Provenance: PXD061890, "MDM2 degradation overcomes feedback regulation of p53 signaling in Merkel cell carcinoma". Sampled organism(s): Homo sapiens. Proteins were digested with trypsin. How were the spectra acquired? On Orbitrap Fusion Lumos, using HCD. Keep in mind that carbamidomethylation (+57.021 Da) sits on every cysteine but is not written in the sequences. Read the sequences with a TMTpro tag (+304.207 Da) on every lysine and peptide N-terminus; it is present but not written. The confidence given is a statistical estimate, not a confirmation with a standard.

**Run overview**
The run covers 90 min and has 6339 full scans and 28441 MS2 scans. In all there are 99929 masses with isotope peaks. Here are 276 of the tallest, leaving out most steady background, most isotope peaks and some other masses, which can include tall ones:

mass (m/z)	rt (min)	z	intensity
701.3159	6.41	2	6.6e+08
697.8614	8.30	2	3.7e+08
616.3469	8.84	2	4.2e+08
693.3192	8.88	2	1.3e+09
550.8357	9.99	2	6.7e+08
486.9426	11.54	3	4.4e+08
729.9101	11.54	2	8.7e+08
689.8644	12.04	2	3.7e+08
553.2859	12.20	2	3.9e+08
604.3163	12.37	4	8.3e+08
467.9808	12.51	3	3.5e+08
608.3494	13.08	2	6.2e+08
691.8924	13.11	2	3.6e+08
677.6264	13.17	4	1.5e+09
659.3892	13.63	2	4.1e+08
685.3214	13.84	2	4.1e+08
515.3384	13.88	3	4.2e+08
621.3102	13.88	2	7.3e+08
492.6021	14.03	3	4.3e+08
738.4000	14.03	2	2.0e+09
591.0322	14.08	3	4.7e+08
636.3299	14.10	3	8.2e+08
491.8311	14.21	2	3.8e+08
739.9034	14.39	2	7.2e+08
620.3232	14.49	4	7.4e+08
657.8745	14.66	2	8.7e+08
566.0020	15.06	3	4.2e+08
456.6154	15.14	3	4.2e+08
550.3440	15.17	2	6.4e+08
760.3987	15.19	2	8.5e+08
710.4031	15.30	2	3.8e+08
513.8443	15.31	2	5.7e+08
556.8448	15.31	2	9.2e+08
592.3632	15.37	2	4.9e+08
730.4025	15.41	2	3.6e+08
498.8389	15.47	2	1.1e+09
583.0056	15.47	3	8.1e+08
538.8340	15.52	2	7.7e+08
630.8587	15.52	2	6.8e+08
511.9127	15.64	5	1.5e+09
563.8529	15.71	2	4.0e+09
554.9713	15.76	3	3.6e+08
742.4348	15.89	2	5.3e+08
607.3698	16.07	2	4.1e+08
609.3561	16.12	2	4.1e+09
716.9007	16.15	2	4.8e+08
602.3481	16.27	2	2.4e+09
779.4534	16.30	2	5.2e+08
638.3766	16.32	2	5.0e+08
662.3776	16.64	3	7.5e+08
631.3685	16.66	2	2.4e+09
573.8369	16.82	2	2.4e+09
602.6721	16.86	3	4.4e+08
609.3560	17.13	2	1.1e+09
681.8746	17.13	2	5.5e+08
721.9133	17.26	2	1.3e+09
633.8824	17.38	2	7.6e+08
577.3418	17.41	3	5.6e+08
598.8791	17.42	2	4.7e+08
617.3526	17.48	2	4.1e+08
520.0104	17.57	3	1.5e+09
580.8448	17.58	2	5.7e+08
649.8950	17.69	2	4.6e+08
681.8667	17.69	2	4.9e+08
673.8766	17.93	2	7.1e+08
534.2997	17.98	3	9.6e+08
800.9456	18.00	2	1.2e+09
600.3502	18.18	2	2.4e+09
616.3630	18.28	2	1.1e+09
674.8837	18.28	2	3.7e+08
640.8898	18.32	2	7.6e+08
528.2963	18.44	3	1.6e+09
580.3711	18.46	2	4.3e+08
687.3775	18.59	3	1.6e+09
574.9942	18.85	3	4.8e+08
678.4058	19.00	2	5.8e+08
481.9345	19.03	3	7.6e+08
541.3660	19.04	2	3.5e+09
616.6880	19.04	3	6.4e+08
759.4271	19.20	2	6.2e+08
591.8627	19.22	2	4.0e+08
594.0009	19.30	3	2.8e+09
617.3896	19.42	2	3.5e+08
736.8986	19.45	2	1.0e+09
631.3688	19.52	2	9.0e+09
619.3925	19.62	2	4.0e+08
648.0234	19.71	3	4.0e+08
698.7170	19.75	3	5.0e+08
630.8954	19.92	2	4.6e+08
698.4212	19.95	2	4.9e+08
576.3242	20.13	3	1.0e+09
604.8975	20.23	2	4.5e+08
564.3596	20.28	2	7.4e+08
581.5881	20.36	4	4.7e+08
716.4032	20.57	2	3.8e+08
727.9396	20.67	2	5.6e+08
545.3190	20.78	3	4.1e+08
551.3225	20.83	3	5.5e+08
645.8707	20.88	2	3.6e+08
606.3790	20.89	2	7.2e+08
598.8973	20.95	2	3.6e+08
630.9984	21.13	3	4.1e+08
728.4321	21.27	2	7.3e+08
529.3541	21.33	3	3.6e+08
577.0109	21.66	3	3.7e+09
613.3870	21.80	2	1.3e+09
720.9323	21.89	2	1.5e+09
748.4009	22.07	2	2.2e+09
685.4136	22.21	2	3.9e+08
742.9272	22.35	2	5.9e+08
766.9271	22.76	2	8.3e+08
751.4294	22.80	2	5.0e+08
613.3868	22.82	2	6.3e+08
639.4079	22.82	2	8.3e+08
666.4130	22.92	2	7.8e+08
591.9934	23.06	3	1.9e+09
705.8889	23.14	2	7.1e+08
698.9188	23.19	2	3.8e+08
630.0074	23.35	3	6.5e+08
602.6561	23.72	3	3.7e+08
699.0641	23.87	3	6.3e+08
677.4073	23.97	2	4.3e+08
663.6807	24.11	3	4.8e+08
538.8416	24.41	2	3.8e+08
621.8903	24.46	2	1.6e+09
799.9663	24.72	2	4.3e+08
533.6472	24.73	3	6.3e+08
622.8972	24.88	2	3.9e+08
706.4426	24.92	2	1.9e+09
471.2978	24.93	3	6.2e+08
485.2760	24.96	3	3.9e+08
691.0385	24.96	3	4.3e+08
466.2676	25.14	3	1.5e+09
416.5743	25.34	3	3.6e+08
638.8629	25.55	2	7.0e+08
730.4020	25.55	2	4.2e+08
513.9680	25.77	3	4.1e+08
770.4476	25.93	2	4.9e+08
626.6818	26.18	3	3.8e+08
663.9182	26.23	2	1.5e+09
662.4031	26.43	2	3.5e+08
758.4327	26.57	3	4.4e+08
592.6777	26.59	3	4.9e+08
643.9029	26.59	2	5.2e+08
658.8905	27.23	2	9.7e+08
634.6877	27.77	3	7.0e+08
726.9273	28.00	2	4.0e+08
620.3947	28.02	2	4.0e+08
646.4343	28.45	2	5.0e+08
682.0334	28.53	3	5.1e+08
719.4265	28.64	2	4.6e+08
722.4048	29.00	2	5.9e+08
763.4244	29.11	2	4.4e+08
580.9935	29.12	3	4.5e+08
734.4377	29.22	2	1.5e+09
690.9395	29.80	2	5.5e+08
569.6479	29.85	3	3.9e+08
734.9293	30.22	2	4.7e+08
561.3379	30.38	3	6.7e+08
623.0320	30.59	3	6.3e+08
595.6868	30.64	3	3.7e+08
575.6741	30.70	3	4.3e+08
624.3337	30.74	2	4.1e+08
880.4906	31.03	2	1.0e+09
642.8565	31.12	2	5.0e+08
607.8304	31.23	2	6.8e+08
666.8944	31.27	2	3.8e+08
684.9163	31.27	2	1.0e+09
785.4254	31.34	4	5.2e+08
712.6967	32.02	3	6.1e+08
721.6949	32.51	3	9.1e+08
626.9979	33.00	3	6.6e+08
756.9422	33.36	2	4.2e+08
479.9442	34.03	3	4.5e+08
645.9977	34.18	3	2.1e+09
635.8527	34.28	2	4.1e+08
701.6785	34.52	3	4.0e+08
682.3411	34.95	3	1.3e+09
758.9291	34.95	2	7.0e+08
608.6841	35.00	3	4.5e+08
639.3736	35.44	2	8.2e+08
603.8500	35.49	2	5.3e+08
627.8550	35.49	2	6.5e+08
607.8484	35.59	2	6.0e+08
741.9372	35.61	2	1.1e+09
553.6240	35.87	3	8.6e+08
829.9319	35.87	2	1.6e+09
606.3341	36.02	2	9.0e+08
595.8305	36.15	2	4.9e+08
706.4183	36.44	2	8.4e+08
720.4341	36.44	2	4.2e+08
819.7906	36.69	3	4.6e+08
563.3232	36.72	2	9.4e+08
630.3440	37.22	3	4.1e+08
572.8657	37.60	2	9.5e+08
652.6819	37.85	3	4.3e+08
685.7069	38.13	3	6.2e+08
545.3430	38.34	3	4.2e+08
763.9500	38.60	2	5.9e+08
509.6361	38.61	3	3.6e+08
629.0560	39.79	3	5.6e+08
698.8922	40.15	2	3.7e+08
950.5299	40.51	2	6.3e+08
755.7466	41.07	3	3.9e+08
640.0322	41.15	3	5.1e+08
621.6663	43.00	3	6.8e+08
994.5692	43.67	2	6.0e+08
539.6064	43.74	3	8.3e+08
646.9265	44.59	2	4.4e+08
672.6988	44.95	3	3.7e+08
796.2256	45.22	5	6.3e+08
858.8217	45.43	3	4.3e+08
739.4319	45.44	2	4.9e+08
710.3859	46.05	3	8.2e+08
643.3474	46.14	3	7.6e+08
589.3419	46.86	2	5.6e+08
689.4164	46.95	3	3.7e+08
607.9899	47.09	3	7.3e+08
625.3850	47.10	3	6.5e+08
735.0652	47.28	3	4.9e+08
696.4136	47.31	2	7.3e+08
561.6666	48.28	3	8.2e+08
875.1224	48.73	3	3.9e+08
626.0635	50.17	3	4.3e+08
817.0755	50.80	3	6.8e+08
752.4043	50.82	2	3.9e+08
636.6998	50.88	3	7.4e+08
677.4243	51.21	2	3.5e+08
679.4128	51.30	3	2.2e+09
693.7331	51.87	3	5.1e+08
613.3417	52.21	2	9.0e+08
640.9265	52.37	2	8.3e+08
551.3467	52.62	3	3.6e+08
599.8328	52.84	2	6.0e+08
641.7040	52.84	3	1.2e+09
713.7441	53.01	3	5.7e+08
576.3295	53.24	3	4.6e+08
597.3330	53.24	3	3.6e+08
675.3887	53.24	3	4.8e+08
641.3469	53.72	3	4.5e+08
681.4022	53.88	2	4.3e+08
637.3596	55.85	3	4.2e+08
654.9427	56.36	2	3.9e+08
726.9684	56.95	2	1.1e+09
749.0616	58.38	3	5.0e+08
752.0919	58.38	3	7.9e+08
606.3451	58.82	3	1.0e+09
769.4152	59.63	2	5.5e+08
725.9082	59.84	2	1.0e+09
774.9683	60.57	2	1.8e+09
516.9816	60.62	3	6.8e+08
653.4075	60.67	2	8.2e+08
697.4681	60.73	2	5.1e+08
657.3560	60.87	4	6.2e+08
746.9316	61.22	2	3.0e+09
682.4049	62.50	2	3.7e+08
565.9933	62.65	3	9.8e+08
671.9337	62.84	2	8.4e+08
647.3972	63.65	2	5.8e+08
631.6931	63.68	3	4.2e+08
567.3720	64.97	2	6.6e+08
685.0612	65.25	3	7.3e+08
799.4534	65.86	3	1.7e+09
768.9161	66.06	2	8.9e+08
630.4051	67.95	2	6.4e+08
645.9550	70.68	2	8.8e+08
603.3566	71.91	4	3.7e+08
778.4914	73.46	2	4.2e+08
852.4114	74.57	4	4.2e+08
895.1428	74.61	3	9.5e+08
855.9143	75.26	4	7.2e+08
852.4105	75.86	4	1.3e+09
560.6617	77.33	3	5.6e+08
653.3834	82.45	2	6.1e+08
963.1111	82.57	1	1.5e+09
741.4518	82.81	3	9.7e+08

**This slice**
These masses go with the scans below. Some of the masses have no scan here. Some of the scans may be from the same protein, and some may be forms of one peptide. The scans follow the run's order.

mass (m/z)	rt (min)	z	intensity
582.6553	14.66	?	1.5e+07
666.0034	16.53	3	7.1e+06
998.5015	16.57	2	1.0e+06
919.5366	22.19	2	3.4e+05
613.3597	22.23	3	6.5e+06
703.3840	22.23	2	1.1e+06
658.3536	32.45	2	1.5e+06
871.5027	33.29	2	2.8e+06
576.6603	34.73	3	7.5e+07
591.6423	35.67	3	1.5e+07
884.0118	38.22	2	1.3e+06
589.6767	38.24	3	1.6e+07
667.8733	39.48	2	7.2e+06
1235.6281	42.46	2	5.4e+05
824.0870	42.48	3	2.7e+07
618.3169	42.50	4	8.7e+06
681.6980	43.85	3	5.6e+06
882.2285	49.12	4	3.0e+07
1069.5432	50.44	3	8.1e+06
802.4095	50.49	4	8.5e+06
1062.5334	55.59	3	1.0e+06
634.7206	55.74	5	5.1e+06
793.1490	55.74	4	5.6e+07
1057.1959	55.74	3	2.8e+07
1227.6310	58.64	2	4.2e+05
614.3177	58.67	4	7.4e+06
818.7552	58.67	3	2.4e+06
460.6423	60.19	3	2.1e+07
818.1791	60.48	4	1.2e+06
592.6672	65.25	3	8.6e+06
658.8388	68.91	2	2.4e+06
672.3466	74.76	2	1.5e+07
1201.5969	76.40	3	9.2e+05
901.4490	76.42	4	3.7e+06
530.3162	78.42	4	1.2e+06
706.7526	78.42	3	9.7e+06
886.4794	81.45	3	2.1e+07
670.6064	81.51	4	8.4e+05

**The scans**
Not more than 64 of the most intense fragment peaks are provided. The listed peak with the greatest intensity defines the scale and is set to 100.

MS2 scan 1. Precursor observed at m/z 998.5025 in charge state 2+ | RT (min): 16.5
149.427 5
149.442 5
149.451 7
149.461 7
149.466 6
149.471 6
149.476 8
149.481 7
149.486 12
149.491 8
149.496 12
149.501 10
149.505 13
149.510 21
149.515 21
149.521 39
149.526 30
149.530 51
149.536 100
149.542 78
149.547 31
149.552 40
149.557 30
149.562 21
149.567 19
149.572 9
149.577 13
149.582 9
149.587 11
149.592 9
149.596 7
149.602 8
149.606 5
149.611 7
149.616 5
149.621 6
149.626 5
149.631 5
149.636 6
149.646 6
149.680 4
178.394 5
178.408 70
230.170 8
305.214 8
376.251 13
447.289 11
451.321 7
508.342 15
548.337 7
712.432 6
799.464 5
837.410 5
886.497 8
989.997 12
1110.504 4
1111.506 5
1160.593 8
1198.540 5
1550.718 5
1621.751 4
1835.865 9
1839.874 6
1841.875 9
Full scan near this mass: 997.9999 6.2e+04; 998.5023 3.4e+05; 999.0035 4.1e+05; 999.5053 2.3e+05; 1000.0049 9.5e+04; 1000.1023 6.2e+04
Peptide: AATCEGSESSGFGK
Probability: 0.90
Runners-up: -
Annotated peaks: y1 (451.321), y2 (508.342), y4 (712.432), y5 (799.464), y6 (886.497), b1 (376.251), b2 (447.289), b3 (548.337), b5 (837.410), b8 (1110.504), precursor-NH3^2 (989.997), intact tag (305.214), b8+i (1111.506)

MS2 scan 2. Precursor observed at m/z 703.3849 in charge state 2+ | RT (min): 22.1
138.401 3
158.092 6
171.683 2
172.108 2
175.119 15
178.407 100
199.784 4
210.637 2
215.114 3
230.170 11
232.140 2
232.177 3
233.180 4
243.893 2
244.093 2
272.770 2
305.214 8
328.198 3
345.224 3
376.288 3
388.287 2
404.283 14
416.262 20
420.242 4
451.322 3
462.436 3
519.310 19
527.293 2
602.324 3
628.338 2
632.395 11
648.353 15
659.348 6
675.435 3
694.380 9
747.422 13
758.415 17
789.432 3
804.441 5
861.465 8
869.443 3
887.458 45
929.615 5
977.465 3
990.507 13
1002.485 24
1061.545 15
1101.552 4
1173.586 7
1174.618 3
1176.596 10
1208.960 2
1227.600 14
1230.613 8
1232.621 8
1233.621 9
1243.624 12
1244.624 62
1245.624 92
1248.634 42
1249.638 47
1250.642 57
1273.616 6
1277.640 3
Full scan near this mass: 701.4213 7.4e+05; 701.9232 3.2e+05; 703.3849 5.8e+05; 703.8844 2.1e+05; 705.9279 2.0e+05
Peptide: VDEVGGEALGR
Probability: 0.99
Runners-up: -
Annotated peaks: y1 (175.119), y2 (232.140), y3 (345.224), y4 (416.262), y6 (602.324), y7 (659.348), y8 (758.415), y9 (887.458), y10 (1002.485), b1 (404.283), b2 (519.310), b3 (648.353), b4 (747.422), b5 (804.441), b6 (861.465), b7 (990.507), b8 (1061.545), b9 (1174.618), y1-NH3 (158.092), y2-NH3 (215.114), y3-NH3 (328.198), y5-H2O (527.293), y9-H2O (869.443), a1 (376.288), precursor-H2O^2 (694.380), int. GGE (244.093), intact tag (305.214)

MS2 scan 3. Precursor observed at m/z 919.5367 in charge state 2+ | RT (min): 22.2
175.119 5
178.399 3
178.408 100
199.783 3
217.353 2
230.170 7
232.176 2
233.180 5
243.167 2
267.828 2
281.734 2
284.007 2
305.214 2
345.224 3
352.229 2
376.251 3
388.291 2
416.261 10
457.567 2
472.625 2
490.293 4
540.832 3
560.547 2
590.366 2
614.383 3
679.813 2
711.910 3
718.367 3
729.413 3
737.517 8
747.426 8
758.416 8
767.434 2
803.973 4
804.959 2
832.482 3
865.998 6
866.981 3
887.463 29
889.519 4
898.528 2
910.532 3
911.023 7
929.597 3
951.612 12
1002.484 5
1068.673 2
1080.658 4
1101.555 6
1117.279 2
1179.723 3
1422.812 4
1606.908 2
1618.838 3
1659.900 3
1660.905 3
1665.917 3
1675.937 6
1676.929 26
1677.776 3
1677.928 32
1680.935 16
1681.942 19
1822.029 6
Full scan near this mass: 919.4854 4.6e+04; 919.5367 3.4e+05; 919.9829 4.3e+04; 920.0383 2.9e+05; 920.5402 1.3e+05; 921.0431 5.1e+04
Compared with scan 2, the neutral mass is about 432.30 Da heavier. Shared peaks include scan 2's y1, y3, y4, y8, y9 and y10. Moved by the same mass: scan 2's b2 to 951.612 (b3 here), b3 to 1080.658 (b4 here), b4 to 1179.723 (b5 here), b7 to 1422.812 (b8 here).
Peptide: KVDEVGGEALGR
Probability: 0.99
Runners-up: -
Annotated peaks: y1 (175.119), y3 (345.224), y4 (416.261), y8 (758.416), y9 (887.463), y10 (1002.484), y11 (1101.555), b1 (737.517), b3 (951.612), b4 (1080.658), b5 (1179.723), b8 (1422.812), b8^2 (711.910), b9^2 (747.426), b10^2 (803.973), b11^2 (832.482), precursor-H2O^2 (910.532), precursor-NH3^2 (911.023), intact tag (305.214)

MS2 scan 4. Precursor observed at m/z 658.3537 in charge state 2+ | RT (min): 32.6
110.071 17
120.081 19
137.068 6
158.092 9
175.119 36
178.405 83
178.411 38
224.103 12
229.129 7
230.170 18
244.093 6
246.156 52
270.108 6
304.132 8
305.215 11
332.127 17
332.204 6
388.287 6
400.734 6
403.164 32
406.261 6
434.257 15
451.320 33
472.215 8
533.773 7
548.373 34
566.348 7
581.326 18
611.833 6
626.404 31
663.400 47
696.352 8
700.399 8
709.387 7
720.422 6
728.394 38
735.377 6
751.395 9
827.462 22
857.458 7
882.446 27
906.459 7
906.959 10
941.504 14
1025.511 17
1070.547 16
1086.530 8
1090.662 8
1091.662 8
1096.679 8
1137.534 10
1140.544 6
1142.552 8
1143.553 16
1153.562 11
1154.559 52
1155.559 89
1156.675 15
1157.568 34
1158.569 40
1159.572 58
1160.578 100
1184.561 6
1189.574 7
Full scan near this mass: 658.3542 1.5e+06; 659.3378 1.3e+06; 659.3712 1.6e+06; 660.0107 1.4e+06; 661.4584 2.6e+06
Peptide: EFFVNEAR
Probability: 0.99
Runners-up: -
Annotated peaks: y1 (175.119), y2 (246.156), y6 (735.377), y7 (882.446), b1 (434.257), b2 (581.326), b3 (728.394), b4 (827.462), b5 (941.504), b6 (1070.547), y1-NH3 (158.092), y2-NH3 (229.129), y4-NH3 (472.215), a1 (406.261), a3 (700.399), F immonium (120.081), intact tag (305.215)

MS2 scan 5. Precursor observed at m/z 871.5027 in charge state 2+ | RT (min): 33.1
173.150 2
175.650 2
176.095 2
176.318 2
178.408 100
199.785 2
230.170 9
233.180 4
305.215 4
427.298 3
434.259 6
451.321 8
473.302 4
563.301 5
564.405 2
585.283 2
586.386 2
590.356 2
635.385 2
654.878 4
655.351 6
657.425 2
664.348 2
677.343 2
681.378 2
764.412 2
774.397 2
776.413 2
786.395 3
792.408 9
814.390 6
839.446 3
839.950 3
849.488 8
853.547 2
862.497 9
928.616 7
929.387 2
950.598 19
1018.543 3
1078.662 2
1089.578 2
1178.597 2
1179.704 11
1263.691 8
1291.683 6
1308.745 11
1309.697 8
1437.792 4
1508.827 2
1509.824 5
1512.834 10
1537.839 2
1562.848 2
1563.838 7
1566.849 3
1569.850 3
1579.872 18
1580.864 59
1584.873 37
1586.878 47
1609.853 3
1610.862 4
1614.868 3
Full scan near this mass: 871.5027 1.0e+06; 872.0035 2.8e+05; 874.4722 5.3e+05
Peptide: no reliable match

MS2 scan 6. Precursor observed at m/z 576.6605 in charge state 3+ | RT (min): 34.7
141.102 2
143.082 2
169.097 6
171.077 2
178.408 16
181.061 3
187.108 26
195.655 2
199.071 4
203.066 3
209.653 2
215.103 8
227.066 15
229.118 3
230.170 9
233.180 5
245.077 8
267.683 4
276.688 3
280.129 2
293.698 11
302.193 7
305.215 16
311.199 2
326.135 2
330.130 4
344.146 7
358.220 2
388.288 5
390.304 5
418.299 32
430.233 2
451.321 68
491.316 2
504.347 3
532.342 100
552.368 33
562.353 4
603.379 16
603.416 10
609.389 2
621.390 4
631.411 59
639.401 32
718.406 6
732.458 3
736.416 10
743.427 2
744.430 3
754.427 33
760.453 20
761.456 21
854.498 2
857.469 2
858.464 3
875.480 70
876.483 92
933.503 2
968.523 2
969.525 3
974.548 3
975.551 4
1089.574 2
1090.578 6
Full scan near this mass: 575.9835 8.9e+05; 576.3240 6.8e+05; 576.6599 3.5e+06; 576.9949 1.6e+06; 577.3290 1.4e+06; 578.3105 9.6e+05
Peptide: LNVEDVDSTK
Probability: 0.99
Runners-up: -
Annotated peaks: y1 (451.321), y2 (552.368), y2^2 (276.688), y3 (639.401), y4 (754.427), y6 (968.523), b1 (418.299), b2 (532.342), b3 (631.411), b4 (760.453), b5 (875.480), b6 (974.548), b7 (1089.574), y2-H2O^2 (267.683), y3-H2O (621.390), y3-H2O^2 (311.199), y4-H2O (736.416), b4-NH3 (743.427), b5-H2O (857.469), a1 (390.304), a2 (504.347), a3 (603.416), a4 (732.458), int. DV-CO (187.108), int. DS (203.066), int. DV (215.103), int. ED-H2O (227.066), int. VE (229.118), int. ED (245.077), int. VED-H2O (326.135), int. DVD (330.130), int. VED (344.146), intact tag (305.215)

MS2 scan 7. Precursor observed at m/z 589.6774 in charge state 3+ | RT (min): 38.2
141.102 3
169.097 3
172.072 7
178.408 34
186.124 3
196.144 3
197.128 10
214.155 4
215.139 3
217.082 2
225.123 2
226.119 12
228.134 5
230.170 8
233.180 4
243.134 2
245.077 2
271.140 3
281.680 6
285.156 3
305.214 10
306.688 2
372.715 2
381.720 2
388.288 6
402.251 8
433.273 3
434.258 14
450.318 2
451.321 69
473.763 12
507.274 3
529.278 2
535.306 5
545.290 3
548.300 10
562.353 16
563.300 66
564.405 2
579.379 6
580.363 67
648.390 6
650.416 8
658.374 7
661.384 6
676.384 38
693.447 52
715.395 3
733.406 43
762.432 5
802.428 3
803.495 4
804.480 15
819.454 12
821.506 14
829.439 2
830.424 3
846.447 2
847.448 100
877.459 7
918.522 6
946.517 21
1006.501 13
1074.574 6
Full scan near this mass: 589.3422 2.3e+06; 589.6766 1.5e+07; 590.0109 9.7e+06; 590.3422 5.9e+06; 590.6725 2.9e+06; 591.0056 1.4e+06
Peptide: EEIGNVQLEK
Probability: 0.99
Runners-up: -
Annotated peaks: y1 (451.321), y2 (580.363), y3 (693.447), y4 (821.506), b1 (434.258), b2 (563.300), b3 (676.384), b4 (733.406), b5 (847.448), b6 (946.517), b7 (1074.574), y2-H2O (562.353), y2-H2O^2 (281.680), y4-H2O (803.495), y4-NH3 (804.480), y4-H2O^2 (402.251), b2-H2O (545.290), b3-H2O (658.374), b4-H2O (715.395), b5-H2O (829.439), b5-NH3 (830.424), a2 (535.306), a3 (648.390), a5 (819.454), a6 (918.522), int. GN (172.072), int. EI-CO (215.139), int. EI-H2O (225.123), int. VQ (228.134), int. EI (243.134), int. GNV (271.140), int. IGN (285.156), intact tag (305.214)

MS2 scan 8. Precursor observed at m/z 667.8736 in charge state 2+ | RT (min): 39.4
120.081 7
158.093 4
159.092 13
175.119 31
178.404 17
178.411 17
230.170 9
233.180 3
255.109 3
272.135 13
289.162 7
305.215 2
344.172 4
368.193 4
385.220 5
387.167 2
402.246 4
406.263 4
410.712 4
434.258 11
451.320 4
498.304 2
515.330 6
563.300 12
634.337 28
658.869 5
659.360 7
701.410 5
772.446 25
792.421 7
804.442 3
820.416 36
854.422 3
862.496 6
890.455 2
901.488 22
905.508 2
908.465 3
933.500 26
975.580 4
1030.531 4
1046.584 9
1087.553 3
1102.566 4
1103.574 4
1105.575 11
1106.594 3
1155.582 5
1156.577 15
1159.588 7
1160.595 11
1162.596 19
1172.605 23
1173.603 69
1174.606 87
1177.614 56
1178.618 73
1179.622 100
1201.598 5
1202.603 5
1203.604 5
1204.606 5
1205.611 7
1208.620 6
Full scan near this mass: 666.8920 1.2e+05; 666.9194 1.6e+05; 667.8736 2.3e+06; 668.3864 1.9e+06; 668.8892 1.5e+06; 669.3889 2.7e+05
Peptide: EEAWLLNR
Probability: 0.99
Runners-up: -
Annotated peaks: y1 (175.119), y2 (289.162), y3 (402.246), y4 (515.330), y5 (701.410), y6 (772.446), y7 (901.488), b1 (434.258), b2 (563.300), b3 (634.337), b4 (820.416), b5 (933.500), b6 (1046.584), y1-NH3 (158.093), y2-NH3 (272.135), y3-NH3 (385.220), y4-NH3 (498.304), a1 (406.263), a4 (792.421), a5 (905.508), precursor-H2O^2 (658.869), precursor-NH3^2 (659.360), int. EAW (387.167), W immonium (159.092), intact tag (305.215)

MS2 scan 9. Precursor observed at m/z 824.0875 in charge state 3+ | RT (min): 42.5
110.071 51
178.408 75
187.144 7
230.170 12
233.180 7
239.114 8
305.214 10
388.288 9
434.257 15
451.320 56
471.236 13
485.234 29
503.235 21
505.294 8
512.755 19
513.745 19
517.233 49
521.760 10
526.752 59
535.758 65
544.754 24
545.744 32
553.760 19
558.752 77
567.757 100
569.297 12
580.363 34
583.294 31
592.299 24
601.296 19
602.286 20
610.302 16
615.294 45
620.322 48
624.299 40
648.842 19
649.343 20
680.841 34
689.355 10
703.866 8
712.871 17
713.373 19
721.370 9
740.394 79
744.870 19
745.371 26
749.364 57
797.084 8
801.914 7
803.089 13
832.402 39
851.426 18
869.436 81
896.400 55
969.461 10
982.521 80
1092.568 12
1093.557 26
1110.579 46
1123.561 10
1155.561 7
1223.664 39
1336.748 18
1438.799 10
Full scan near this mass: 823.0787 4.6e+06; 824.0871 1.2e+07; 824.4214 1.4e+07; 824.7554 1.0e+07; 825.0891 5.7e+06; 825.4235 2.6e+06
Peptide: EADEM(ox)HTLLQLECEK
Probability: 0.99
Runners-up: -
Annotated peaks: y1 (451.320), y2 (580.363), y3 (740.394), y4 (869.436), y5 (982.521), y6 (1110.579), y7 (1223.664), y8 (1336.748), b1 (434.257), b2 (505.294), b3 (620.322), b4 (749.364), b5 (896.400), b6^2 (517.233), b7^2 (567.757), b8^2 (624.299), b9^2 (680.841), b10^2 (744.870), y4-H2O (851.426), y6-H2O (1092.568), y6-NH3 (1093.557), b5-CH4SO (832.402), b6-CH4SO (969.461), b7-H2O^2 (558.752), b8-H2O^2 (615.294), a4 (721.370), int. HT (239.114), H immonium (110.071), intact tag (305.214), b10^2+i (745.371)

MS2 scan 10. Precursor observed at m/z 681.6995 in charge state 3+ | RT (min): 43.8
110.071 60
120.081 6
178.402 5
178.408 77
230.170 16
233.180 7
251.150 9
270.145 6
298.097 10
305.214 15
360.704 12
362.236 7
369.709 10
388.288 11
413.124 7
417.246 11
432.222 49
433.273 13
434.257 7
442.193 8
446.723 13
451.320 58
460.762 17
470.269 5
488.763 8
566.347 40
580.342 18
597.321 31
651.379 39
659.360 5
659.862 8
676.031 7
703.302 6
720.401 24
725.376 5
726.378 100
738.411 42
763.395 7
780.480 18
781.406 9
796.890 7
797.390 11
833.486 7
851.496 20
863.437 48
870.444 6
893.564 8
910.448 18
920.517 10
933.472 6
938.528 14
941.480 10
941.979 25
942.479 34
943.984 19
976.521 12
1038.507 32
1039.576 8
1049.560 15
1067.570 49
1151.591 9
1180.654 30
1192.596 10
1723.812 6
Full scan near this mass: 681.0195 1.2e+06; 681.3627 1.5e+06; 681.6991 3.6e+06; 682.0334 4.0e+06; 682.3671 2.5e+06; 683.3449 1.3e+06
Peptide: GAFASLSELHCDK
Probability: 0.99
Runners-up: -
Annotated peaks: y1 (451.320), y2 (566.347), y3 (726.378), y4 (863.437), y4^2 (432.222), y5 (976.521), y5^2 (488.763), y7 (1192.596), b1 (362.236), b2 (433.273), b3 (580.342), b4 (651.379), b5 (738.411), b6 (851.496), b7 (938.528), b8 (1067.570), b9 (1180.654), b10^2 (659.360), b12^2 (796.890), b5-H2O (720.401), b6-H2O (833.486), b7-H2O (920.517), b8-H2O (1049.560), a8 (1039.576), precursor-NH3^3 (676.031), int. LH (251.150), int. HC (298.097), int. HCD (413.124), H immonium (110.071), F immonium (120.081), intact tag (305.214), b12^2+i (797.390)
Likely co-fragmented peptide: EYPSEQIIVTEK [z=3] - b2 (597.321), y4 (780.480), b4 (781.406), y5 (893.564), b5 (910.448), b6 (1038.507), b7 (1151.591)

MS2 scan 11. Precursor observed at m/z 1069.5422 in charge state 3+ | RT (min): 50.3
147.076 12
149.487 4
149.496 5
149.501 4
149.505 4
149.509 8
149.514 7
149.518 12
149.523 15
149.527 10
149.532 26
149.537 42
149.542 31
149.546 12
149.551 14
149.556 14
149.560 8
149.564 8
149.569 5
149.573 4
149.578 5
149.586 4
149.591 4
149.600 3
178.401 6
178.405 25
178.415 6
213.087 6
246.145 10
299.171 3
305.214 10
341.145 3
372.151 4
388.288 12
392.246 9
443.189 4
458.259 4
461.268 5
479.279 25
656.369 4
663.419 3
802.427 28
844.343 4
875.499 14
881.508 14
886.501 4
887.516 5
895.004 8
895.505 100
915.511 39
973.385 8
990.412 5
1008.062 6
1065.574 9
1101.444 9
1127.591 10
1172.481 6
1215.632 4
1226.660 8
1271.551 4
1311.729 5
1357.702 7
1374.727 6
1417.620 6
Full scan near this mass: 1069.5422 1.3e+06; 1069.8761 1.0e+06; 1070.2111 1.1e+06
Peptide: SSPPELPDVMKPQDSGSSANEQAVQ
Probability: 0.99
Runners-up: -
Annotated peaks: y1 (147.076), y2 (246.145), y14 (1417.620), b1 (392.246), b2 (479.279), b5 (802.427), b6 (915.511), b8 (1127.591), b9 (1226.660), b10 (1357.702), b11^2 (895.505), b13^2 (1008.062), b14^2 (1065.574), y3-H2O (299.171), b2-H2O (461.268), b11-H2O^2 (886.501), b18-H2O^2 (1215.632), a6 (887.516), int. PQD (341.145), int. NEQ (372.151), int. ANEQ (443.189), int. VMK (663.419), int. PDVMK (875.499), intact tag (305.214)

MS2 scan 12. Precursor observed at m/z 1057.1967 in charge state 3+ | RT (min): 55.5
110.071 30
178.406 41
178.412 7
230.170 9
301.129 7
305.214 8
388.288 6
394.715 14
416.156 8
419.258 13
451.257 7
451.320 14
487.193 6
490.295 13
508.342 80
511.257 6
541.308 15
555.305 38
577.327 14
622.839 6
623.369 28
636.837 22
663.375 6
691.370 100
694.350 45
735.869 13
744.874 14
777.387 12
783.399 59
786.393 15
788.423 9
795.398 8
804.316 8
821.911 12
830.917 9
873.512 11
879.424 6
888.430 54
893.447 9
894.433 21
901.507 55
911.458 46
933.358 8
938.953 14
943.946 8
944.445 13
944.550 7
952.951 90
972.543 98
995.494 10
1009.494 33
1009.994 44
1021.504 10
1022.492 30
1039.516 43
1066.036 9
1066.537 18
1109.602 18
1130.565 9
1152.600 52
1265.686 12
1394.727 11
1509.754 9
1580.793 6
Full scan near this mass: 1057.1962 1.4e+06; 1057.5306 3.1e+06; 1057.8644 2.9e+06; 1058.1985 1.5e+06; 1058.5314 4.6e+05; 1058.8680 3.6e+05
Peptide: NASNPLAHYDTTADEILQQCDGK
Probability: 0.99
Runners-up: -
Annotated peaks: y1 (451.320), y2 (508.342), y3 (623.369), y4 (783.399), y5 (911.458), y6 (1039.516), y7 (1152.600), y8 (1265.686), y9 (1394.727), y10 (1509.754), y11 (1580.793), b1 (419.258), b2 (490.295), b3 (577.327), b4 (691.370), b5 (788.423), b6 (901.507), b7 (972.543), b8 (1109.602), b8^2 (555.305), b9^2 (636.837), b10^2 (694.350), b11^2 (744.874), b12^2 (795.398), b13^2 (830.917), b14^2 (888.430), b15^2 (952.951), b16^2 (1009.494), b17^2 (1066.036), y5-H2O (893.447), y5-NH3 (894.433), y6-H2O (1021.504), y6-NH3 (1022.492), y6-H2O^2 (511.257), b11-H2O^2 (735.869), b12-H2O^2 (786.393), b13-H2O^2 (821.911), b14-H2O^2 (879.424), b15-H2O^2 (943.946), b15-NH3^2 (944.445), a4 (663.375), a6 (873.512), a7 (944.550), int. HY (301.129), int. HYD (416.156), int. AHYD (487.193), H immonium (110.071), intact tag (305.214), b16^2+i (1009.994), b17^2+i (1066.537)

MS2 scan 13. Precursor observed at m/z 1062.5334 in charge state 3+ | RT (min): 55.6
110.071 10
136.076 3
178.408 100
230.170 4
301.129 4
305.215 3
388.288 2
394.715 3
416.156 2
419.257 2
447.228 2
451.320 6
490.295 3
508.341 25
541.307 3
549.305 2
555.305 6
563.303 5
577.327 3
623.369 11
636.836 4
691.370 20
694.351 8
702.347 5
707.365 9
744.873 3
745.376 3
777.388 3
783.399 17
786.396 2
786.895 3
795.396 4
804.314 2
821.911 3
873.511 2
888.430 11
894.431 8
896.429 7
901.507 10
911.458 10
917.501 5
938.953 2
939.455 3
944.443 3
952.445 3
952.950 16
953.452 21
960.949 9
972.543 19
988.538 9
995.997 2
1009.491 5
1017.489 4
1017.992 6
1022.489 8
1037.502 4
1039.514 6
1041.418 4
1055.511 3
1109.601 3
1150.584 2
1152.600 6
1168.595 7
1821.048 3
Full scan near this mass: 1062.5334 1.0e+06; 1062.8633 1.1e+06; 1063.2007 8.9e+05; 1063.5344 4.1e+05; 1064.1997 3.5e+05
Peptide: not identified

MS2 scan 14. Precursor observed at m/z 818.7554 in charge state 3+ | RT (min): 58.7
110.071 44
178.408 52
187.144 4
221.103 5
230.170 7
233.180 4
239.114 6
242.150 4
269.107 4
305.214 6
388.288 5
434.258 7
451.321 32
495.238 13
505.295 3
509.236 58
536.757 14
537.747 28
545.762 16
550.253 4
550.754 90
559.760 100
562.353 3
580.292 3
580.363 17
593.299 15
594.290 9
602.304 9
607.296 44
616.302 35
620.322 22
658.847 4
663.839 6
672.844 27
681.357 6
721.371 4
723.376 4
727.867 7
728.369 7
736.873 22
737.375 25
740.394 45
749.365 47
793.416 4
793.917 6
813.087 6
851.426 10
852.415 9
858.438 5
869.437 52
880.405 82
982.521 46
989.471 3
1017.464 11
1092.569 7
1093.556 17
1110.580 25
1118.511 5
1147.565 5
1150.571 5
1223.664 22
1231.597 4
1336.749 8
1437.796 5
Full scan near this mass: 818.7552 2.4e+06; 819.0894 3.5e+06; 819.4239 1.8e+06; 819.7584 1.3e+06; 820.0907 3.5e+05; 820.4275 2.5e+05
Compared with scan 9, this peptide measures about 16.00 Da lighter. Recurring here: that scan's y1, y2, y3, y4, y5, y6, y7 and y8. Moved by the same mass, divided by the ion's charge: that scan's b5 to 880.405, b6^2 to 509.236, b7^2 to 559.760, b8^2 to 616.302, b9^2 to 672.844.
Peptide: EADEMHTLLQLECEK
Probability: 0.99
Runners-up: -
Annotated peaks: y1 (451.321), y2 (580.363), y3 (740.394), y4 (869.437), y5 (982.521), y6 (1110.580), y7 (1223.664), y8 (1336.749), y9 (1437.796), b1 (434.258), b2 (505.295), b3 (620.322), b4 (749.365), b5 (880.405), b6 (1017.464), b6^2 (509.236), b7 (1118.511), b7^2 (559.760), b8 (1231.597), b8^2 (616.302), b9^2 (672.844), b10^2 (736.873), b11^2 (793.416), y2-H2O (562.353), y4-H2O (851.426), y4-NH3 (852.415), y6-H2O (1092.569), y6-NH3 (1093.556), b7-H2O^2 (550.754), b8-H2O^2 (607.296), b9-H2O^2 (663.839), b10-H2O^2 (727.867), a4 (721.371), a6 (989.471), precursor-NH3^3 (813.087), int. HT-H2O (221.103), int. HT (239.114), int. LQ (242.150), int. MH (269.107), H immonium (110.071), intact tag (305.214), b10-H2O^2+i (728.369), b10^2+i (737.375), b11^2+i (793.917)

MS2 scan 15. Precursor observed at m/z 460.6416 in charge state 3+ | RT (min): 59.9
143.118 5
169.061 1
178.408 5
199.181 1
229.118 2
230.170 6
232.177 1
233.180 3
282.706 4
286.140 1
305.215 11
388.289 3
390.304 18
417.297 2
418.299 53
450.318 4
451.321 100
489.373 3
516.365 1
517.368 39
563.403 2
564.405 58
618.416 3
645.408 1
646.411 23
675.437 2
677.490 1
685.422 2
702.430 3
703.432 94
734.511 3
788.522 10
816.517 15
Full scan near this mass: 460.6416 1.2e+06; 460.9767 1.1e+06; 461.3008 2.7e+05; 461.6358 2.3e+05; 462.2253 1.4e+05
Peptide: IVEGILK
Probability: 0.99
Runners-up: -
Annotated peaks: y1 (451.321), y2 (564.405), y2^2 (282.706), y3 (677.490), y4 (734.511), b1 (418.299), b2 (517.368), b3 (646.411), b4 (703.432), b5 (816.517), b4-H2O (685.422), a1 (390.304), a2 (489.373), a3 (618.416), a4 (675.437), a5 (788.522), int. VE (229.118), int. VEG (286.140), intact tag (305.215)

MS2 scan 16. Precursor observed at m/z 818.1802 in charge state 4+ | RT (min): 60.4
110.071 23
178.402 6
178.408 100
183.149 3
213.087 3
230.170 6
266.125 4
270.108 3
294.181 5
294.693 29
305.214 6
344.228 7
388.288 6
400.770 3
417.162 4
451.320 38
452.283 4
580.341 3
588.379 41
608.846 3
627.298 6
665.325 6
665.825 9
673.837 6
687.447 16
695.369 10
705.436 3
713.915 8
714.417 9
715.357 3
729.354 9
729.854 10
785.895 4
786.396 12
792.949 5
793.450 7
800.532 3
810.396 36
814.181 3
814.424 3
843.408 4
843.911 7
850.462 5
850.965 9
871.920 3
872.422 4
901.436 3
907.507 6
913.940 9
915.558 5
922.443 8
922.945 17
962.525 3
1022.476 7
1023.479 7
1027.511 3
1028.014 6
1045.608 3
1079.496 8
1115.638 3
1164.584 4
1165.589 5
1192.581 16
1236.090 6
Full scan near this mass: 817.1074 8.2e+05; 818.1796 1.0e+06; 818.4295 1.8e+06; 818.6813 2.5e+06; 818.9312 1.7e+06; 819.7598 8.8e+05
Peptide: FQDDPDGLHQLDGTPLTAEDIVHK
Probability: 0.99
Runners-up: -
Annotated peaks: y1 (451.320), y2 (588.379), y2^2 (294.693), y3 (687.447), y3^2 (344.228), y4 (800.532), y4^2 (400.770), y5 (915.558), y7 (1115.638), y8^2 (608.846), y10^2 (713.915), y12^2 (792.949), y13^2 (850.462), b1 (452.283), b2 (580.341), b3 (695.369), b4 (810.396), b6 (1022.476), b7 (1079.496), b8 (1192.581), b9^2 (665.325), b10^2 (729.354), b11^2 (785.895), b12^2 (843.408), b13^2 (871.920), b14^2 (922.443), b16^2 (1027.511), y15-NH3^2 (962.525), a8 (1164.584), int. DP (213.087), int. HQ (266.125), int. PDG (270.108), int. TAED (417.162), int. PLTAED (627.298), H immonium (110.071), intact tag (305.214), b9^2+i (665.825), y10^2+i (714.417), b10^2+i (729.854), y12^2+i (793.450), b12^2+i (843.911), y13^2+i (850.965), b13^2+i (872.422), b14^2+i (922.945), b6+i (1023.479), b16^2+i (1028.014), a8+i (1165.589)

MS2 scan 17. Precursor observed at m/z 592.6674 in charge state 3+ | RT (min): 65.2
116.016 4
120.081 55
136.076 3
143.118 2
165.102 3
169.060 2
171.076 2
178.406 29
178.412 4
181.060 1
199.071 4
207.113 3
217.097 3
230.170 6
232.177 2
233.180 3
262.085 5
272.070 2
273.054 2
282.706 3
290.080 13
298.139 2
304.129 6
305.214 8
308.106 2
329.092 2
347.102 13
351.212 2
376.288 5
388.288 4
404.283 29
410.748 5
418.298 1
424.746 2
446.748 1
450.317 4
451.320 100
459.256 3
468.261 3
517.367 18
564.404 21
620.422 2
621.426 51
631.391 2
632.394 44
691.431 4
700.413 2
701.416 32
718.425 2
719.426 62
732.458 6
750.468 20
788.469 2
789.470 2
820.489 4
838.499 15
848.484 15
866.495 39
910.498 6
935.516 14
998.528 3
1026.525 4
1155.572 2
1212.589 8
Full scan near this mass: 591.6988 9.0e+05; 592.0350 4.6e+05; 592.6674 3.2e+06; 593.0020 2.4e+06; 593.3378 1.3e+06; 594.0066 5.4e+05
Peptide: VLDSFCEGLK
Probability: 0.99
Runners-up: -
Annotated peaks: y1 (451.320), y2 (564.404), y2^2 (282.706), y3 (621.426), y4 (750.468), y5 (910.498), b1 (404.283), b2 (517.367), b3 (632.394), b4 (719.426), b5 (866.495), b6 (1026.525), b7 (1155.572), b8 (1212.589), y4-H2O (732.458), y5-H2O^2 (446.748), b4-H2O (701.416), b5-H2O (848.484), a1 (376.288), a4 (691.431), a5 (838.499), a6 (998.528), int. CE-CO (262.085), int. CE-H2O (272.070), int. CE (290.080), int. FC (308.106), int. CEG-H2O (329.092), int. CEG (347.102), F immonium (120.081), intact tag (305.214)

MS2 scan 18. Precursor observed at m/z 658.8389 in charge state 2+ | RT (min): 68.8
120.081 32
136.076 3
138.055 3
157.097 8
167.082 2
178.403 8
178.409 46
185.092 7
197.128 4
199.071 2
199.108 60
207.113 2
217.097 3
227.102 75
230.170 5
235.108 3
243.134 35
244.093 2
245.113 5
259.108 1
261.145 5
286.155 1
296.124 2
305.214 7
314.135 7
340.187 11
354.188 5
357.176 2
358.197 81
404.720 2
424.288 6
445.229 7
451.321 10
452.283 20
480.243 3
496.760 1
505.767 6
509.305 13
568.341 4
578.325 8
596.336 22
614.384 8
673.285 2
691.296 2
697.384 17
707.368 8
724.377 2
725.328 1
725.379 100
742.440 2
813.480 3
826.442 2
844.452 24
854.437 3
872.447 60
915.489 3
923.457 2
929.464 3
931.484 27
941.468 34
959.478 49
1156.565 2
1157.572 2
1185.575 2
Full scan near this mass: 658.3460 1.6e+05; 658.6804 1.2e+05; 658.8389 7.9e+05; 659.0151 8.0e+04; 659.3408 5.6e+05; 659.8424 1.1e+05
Peptide: FGSEFSPEL
Probability: 0.99
Runners-up: -
Annotated peaks: y2 (261.145), y3 (358.197), y4 (445.229), b1 (452.283), b2 (509.305), b3 (596.336), b4 (725.379), b5 (872.447), b6 (959.478), b8 (1185.575), y2-H2O (243.134), y3-H2O (340.187), b3-H2O (578.325), b4-H2O (707.368), b5-H2O (854.437), b6-H2O (941.468), a1 (424.288), a3 (568.341), a4 (697.384), a5 (844.452), a6 (931.484), a8 (1157.572), int. SP-CO (157.097), int. SP-H2O (167.082), int. SP (185.092), int. PE-CO (199.108), int. FS-CO (207.113), int. FS-H2O (217.097), int. PE (227.102), int. FS (235.108), int. SPE-H2O (296.124), int. SPE (314.135), F immonium (120.081), intact tag (305.214)

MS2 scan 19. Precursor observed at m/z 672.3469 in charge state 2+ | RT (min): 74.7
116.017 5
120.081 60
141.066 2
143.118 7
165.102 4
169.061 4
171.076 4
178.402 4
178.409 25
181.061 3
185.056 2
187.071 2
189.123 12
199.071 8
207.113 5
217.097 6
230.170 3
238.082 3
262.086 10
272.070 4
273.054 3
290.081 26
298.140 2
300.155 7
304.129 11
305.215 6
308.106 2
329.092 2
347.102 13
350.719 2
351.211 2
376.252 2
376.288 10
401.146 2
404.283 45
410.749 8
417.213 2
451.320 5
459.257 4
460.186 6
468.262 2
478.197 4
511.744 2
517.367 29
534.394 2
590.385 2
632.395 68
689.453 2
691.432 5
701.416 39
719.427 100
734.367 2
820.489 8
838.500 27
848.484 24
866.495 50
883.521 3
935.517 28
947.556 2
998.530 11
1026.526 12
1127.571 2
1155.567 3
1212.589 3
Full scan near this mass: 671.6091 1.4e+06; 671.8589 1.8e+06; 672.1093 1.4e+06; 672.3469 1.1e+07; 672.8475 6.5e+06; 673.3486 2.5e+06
Relative to scan 17, this peptide measures about 432.30 Da lighter. Shared peaks include scan 17's b1, b2, b3, b4, b5, b6, b7 and b8. Shifted by that mass: that scan's y3 to 189.123 (y2 here), y5 to 478.197 (y4 here).
Peptide: VLDSFCEGL
Probability: 0.99
Runners-up: -
Annotated peaks: y2 (189.123), y4 (478.197), b1 (404.283), b2 (517.367), b3 (632.395), b4 (719.427), b5 (866.495), b6 (1026.526), b7 (1155.567), b8 (1212.589), y3-H2O (300.155), y4-H2O (460.186), b4-H2O (701.416), b5-H2O (848.484), a1 (376.288), a4 (691.432), a5 (838.500), a6 (998.530), a7 (1127.571), int. EG-H2O (169.061), int. EG (187.071), int. CE-CO (262.086), int. CE-H2O (272.070), int. CE (290.081), int. FC (308.106), int. CEG-H2O (329.092), int. CEG (347.102), F immonium (120.081), intact tag (305.215)

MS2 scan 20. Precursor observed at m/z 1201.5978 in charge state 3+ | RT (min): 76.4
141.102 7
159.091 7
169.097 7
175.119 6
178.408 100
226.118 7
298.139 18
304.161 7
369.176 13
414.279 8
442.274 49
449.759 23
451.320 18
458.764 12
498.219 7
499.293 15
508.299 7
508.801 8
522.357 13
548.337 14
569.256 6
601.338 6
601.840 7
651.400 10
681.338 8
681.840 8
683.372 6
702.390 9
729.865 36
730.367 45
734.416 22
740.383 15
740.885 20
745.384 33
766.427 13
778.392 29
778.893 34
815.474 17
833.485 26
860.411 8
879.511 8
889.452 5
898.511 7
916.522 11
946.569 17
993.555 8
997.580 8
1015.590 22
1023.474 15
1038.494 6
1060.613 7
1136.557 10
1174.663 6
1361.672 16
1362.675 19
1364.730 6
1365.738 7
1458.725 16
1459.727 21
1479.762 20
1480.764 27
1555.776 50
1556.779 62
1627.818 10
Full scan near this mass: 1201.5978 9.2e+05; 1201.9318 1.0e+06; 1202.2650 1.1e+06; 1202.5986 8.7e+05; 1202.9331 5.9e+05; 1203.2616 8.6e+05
Peptide: HPYITVWYDPAEAEAPPPQIYDAQLEER
Probability: 0.99
Runners-up: -
Annotated peaks: y1 (175.119), y2 (304.161), y6 (745.384), y7 (860.411), y8 (1023.474), y9 (1136.557), y11 (1361.672), y11^2 (681.338), y12 (1458.725), y12^2 (729.865), y13 (1555.776), y13^2 (778.392), b1 (442.274), b3 (702.390), b4 (815.474), b5 (916.522), b5^2 (458.764), b6 (1015.590), b6^2 (508.299), b7^2 (601.338), b8 (1364.730), b9 (1479.762), b9^2 (740.383), b5-H2O (898.511), b5-H2O^2 (449.759), b6-H2O (997.580), b6-H2O^2 (499.293), a1 (414.279), int. PA-CO (141.102), int. PA (169.097), int. PQ (226.118), int. PAE (298.139), int. PAEA (369.176), int. PAEAE (498.219), int. PAEAEA (569.256), W immonium (159.091), b6^2+i (508.801), b7^2+i (601.840), y11^2+i (681.840), y12^2+i (730.367), b9^2+i (740.885), y13^2+i (778.893), y11+i (1362.675), b8+i (1365.738), y12+i (1459.727), b9+i (1480.764), y13+i (1556.779)

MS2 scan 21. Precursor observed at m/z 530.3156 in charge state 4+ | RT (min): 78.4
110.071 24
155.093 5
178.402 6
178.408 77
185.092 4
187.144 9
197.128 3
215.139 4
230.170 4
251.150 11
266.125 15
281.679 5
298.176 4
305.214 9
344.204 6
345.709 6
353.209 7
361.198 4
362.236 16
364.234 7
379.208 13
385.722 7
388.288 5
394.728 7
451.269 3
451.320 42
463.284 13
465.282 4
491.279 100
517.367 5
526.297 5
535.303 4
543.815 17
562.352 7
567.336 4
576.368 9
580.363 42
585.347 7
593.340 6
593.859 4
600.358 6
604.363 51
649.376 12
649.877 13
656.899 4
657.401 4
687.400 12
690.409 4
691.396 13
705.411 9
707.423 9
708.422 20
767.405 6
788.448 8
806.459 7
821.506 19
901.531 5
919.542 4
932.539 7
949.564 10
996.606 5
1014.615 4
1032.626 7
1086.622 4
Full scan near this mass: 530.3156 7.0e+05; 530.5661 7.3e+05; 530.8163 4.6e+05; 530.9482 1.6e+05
Peptide: GELTTLIHQLQEK
Probability: 0.99
Runners-up: -
Annotated peaks: y1 (451.320), y2 (580.363), y3 (708.422), y4 (821.506), y5 (949.564), y6 (1086.622), y6^2 (543.815), y7^2 (600.358), y8^2 (656.899), y9^2 (707.423), b1 (362.236), b2 (491.279), b3 (604.363), b4 (705.411), b5 (806.459), b6 (919.542), b7 (1032.626), b8^2 (585.347), b9^2 (649.376), y2-H2O (562.352), y2-H2O^2 (281.679), y3-H2O (690.409), y3-NH3 (691.396), y3-H2O^2 (345.709), y5-NH3 (932.539), y6-NH3^2 (535.303), b4-H2O (687.400), b5-H2O (788.448), b6-H2O (901.531), b7-H2O (1014.615), a2 (463.284), a3 (576.368), int. LT-CO (187.144), int. LT-H2O (197.128), int. LT (215.139), int. IH (251.150), int. HQ (266.125), int. LIH (364.234), int. IHQ (379.208), int. TLIH (465.282), H immonium (110.071), intact tag (305.214), b9^2+i (649.877), y8^2+i (657.401)

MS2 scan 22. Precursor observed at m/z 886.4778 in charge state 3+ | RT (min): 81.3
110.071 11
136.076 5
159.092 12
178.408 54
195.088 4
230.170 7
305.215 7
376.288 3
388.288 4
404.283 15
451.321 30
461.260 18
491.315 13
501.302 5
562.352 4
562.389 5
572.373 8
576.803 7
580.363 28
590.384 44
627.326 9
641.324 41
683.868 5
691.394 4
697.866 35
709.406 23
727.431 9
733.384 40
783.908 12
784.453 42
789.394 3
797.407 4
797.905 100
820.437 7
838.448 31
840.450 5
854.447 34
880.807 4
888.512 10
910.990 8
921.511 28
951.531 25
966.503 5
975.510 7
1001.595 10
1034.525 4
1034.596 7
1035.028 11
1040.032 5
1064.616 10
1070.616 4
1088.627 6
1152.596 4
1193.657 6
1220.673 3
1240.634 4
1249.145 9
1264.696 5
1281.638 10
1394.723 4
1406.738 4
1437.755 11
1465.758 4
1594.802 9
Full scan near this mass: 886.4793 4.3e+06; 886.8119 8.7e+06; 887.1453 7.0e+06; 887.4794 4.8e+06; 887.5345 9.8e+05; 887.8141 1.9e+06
Peptide: VSVPSNLSYGEWLHGFEK
Probability: 0.99
Runners-up: -
Annotated peaks: y1 (451.321), y2 (580.363), y3 (727.431), y4 (784.453), y5 (921.511), y5^2 (461.260), y6 (1034.596), y7 (1220.673), y9 (1406.738), y15^2 (1034.525), b1 (404.283), b2 (491.315), b3 (590.384), b6 (888.512), b7 (1001.595), b8 (1088.627), b11 (1437.755), y2-H2O (562.352), b3-H2O (572.373), b8-H2O (1070.616), a1 (376.288), a3 (562.389), precursor-NH3^3 (880.807), H immonium (110.071), Y immonium (136.076), W immonium (159.092), intact tag (305.215)

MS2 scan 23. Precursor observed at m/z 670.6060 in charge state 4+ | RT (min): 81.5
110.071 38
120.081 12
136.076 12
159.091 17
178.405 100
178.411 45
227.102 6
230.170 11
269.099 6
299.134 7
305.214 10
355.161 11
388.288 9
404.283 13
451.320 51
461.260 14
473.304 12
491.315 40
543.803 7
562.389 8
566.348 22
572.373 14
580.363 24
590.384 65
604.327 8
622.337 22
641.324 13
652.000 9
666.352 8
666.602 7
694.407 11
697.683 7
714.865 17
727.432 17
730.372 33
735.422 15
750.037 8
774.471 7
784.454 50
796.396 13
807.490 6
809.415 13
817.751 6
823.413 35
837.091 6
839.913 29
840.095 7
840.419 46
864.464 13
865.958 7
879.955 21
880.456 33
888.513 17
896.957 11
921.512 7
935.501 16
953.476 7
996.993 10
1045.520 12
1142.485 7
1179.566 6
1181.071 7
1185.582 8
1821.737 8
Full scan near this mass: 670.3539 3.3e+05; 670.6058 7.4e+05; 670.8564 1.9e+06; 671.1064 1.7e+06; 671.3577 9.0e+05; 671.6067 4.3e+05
Relative to scan 22, this peptide measures about 21.98 Da heavier. Recurring here: scan 22's b3, b6, y1, y2, y3, y4, y5 and y5^2. Shifted by that mass, divided by the ion's charge: scan 22's y15^2 to 1045.520.
Peptide: VSVPSNLSYGEWLHGFEK with a sodium ion in place of a proton (+21.982 Da); the site is not settled
Probability: 0.90
Runners-up: -
Annotated peaks: y1 (451.320), y2 (580.363), y3 (727.432), y4 (784.454), y5 (921.512), y5^2 (461.260), y9^2 (714.865), y10^2 (796.396), y11^2 (839.913), y13^2 (953.476), y14^2 (996.993), y15^2 (1045.520), y16^3 (730.372), b1 (404.283), b2 (491.315), b3 (590.384), b5 (774.471), b6 (888.513), b2-H2O (473.304), b3-H2O (572.373), a3 (562.389), precursor-NH3^4 (666.352), int. PSN (299.134), H immonium (110.071), F immonium (120.081), Y immonium (136.076), W immonium (159.091), intact tag (305.214), precursor-NH3^4+i (666.602), y11^2+i (840.419)

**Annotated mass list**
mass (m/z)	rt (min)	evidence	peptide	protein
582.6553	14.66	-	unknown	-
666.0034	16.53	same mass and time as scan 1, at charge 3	AATCEGSESSGFGK	CEP131
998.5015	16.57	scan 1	AATCEGSESSGFGK	CEP131
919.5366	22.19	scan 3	KVDEVGGEALGR	Hemoglobin fetal subunit beta (P02081) of Bos taurus (or a close relative), a contaminant
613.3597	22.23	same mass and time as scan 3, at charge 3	KVDEVGGEALGR	Hemoglobin fetal subunit beta (P02081) of Bos taurus (or a close relative), a contaminant
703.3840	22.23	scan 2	VDEVGGEALGR	Hemoglobin fetal subunit beta (P02081) of Bos taurus (or a close relative), a contaminant
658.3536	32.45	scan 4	EFFVNEAR	GGH
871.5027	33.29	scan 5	unknown	-
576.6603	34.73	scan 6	LNVEDVDSTK	SCG3
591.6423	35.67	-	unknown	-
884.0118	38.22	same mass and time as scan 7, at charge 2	EEIGNVQLEK	KTN1
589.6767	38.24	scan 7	EEIGNVQLEK	KTN1
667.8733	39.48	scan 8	EEAWLLNR	CEP131
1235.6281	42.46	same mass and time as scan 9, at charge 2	EADEM(ox)HTLLQLECEK	KTN1
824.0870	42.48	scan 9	EADEM(ox)HTLLQLECEK	KTN1
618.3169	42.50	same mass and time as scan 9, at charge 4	EADEM(ox)HTLLQLECEK	KTN1
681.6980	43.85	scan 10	GAFASLSELHCDK	Hemoglobin fetal subunit beta (P02081) of Bos taurus (or a close relative), a contaminant
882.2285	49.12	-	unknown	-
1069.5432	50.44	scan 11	SSPPELPDVMKPQDSGSSANEQAVQ	ELOB
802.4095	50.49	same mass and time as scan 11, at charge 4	SSPPELPDVMKPQDSGSSANEQAVQ	ELOB
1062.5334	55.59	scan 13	unknown	-
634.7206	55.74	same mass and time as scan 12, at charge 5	NASNPLAHYDTTADEILQQCDGK	CBS
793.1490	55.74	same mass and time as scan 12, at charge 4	NASNPLAHYDTTADEILQQCDGK	CBS
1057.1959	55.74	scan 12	NASNPLAHYDTTADEILQQCDGK	CBS
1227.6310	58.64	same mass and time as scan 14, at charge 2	EADEMHTLLQLECEK	KTN1
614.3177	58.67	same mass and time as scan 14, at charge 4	EADEMHTLLQLECEK	KTN1
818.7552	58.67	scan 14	EADEMHTLLQLECEK	KTN1
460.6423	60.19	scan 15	IVEGILK	ELOB
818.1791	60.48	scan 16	FQDDPDGLHQLDGTPLTAEDIVHK	SCG3
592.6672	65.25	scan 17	VLDSFCEGLK	Hemoglobin fetal subunit beta (P02081) of Bos taurus (or a close relative), a contaminant
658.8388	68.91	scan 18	FGSEFSPEL	Hemoglobin fetal subunit beta (P02081) of Bos taurus (or a close relative), a contaminant
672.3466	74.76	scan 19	VLDSFCEGL	Hemoglobin fetal subunit beta (P02081) of Bos taurus (or a close relative), a contaminant
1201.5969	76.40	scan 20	HPYITVWYDPAEAEAPPPQIYDAQLEER	MAPK9
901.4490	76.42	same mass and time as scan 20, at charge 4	HPYITVWYDPAEAEAPPPQIYDAQLEER	MAPK9
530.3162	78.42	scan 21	GELTTLIHQLQEK	KTN1
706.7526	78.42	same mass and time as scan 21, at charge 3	GELTTLIHQLQEK	KTN1
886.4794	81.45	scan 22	VSVPSNLSYGEWLHGFEK	KTN1
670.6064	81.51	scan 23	VSVPSNLSYGEWLHGFEK plus a sodium ion in place of a proton (+21.982 Da), site not determined	KTN1

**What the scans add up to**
- Scans 1 and 8: 2 peptides of Centrosomal protein of 131 kDa (CEP131, Q9UPN4). These scans cover residues 215-228 and 877-884 of its 1083 residues.
- Scans 2, 3, 10, 17, 18 and 19: 6 peptides of Hemoglobin fetal subunit beta (P02081, Bos taurus), a common contaminant. These scans cover residues 18-29, 66-75, 82-94 and 117-125 of its 145 residues.
- Scans 6 and 16: 2 peptides of Secretogranin-3 (SCG3, Q8WXD2). These scans cover residues 103-112 and 131-154 of its 468 residues.
- Scans 7, 9, 14, 21, 22 and 23: 4 peptides of Kinectin (KTN1, Q86UP2). These scans cover residues 325-337, 843-852, 1083-1100 and 1124-1138 of its 1357 residues.
- Scans 11 and 15: 2 peptides of Elongin-B (ELOB, Q15370). These scans cover residues 30-36 and 94-118 of its 118 residues.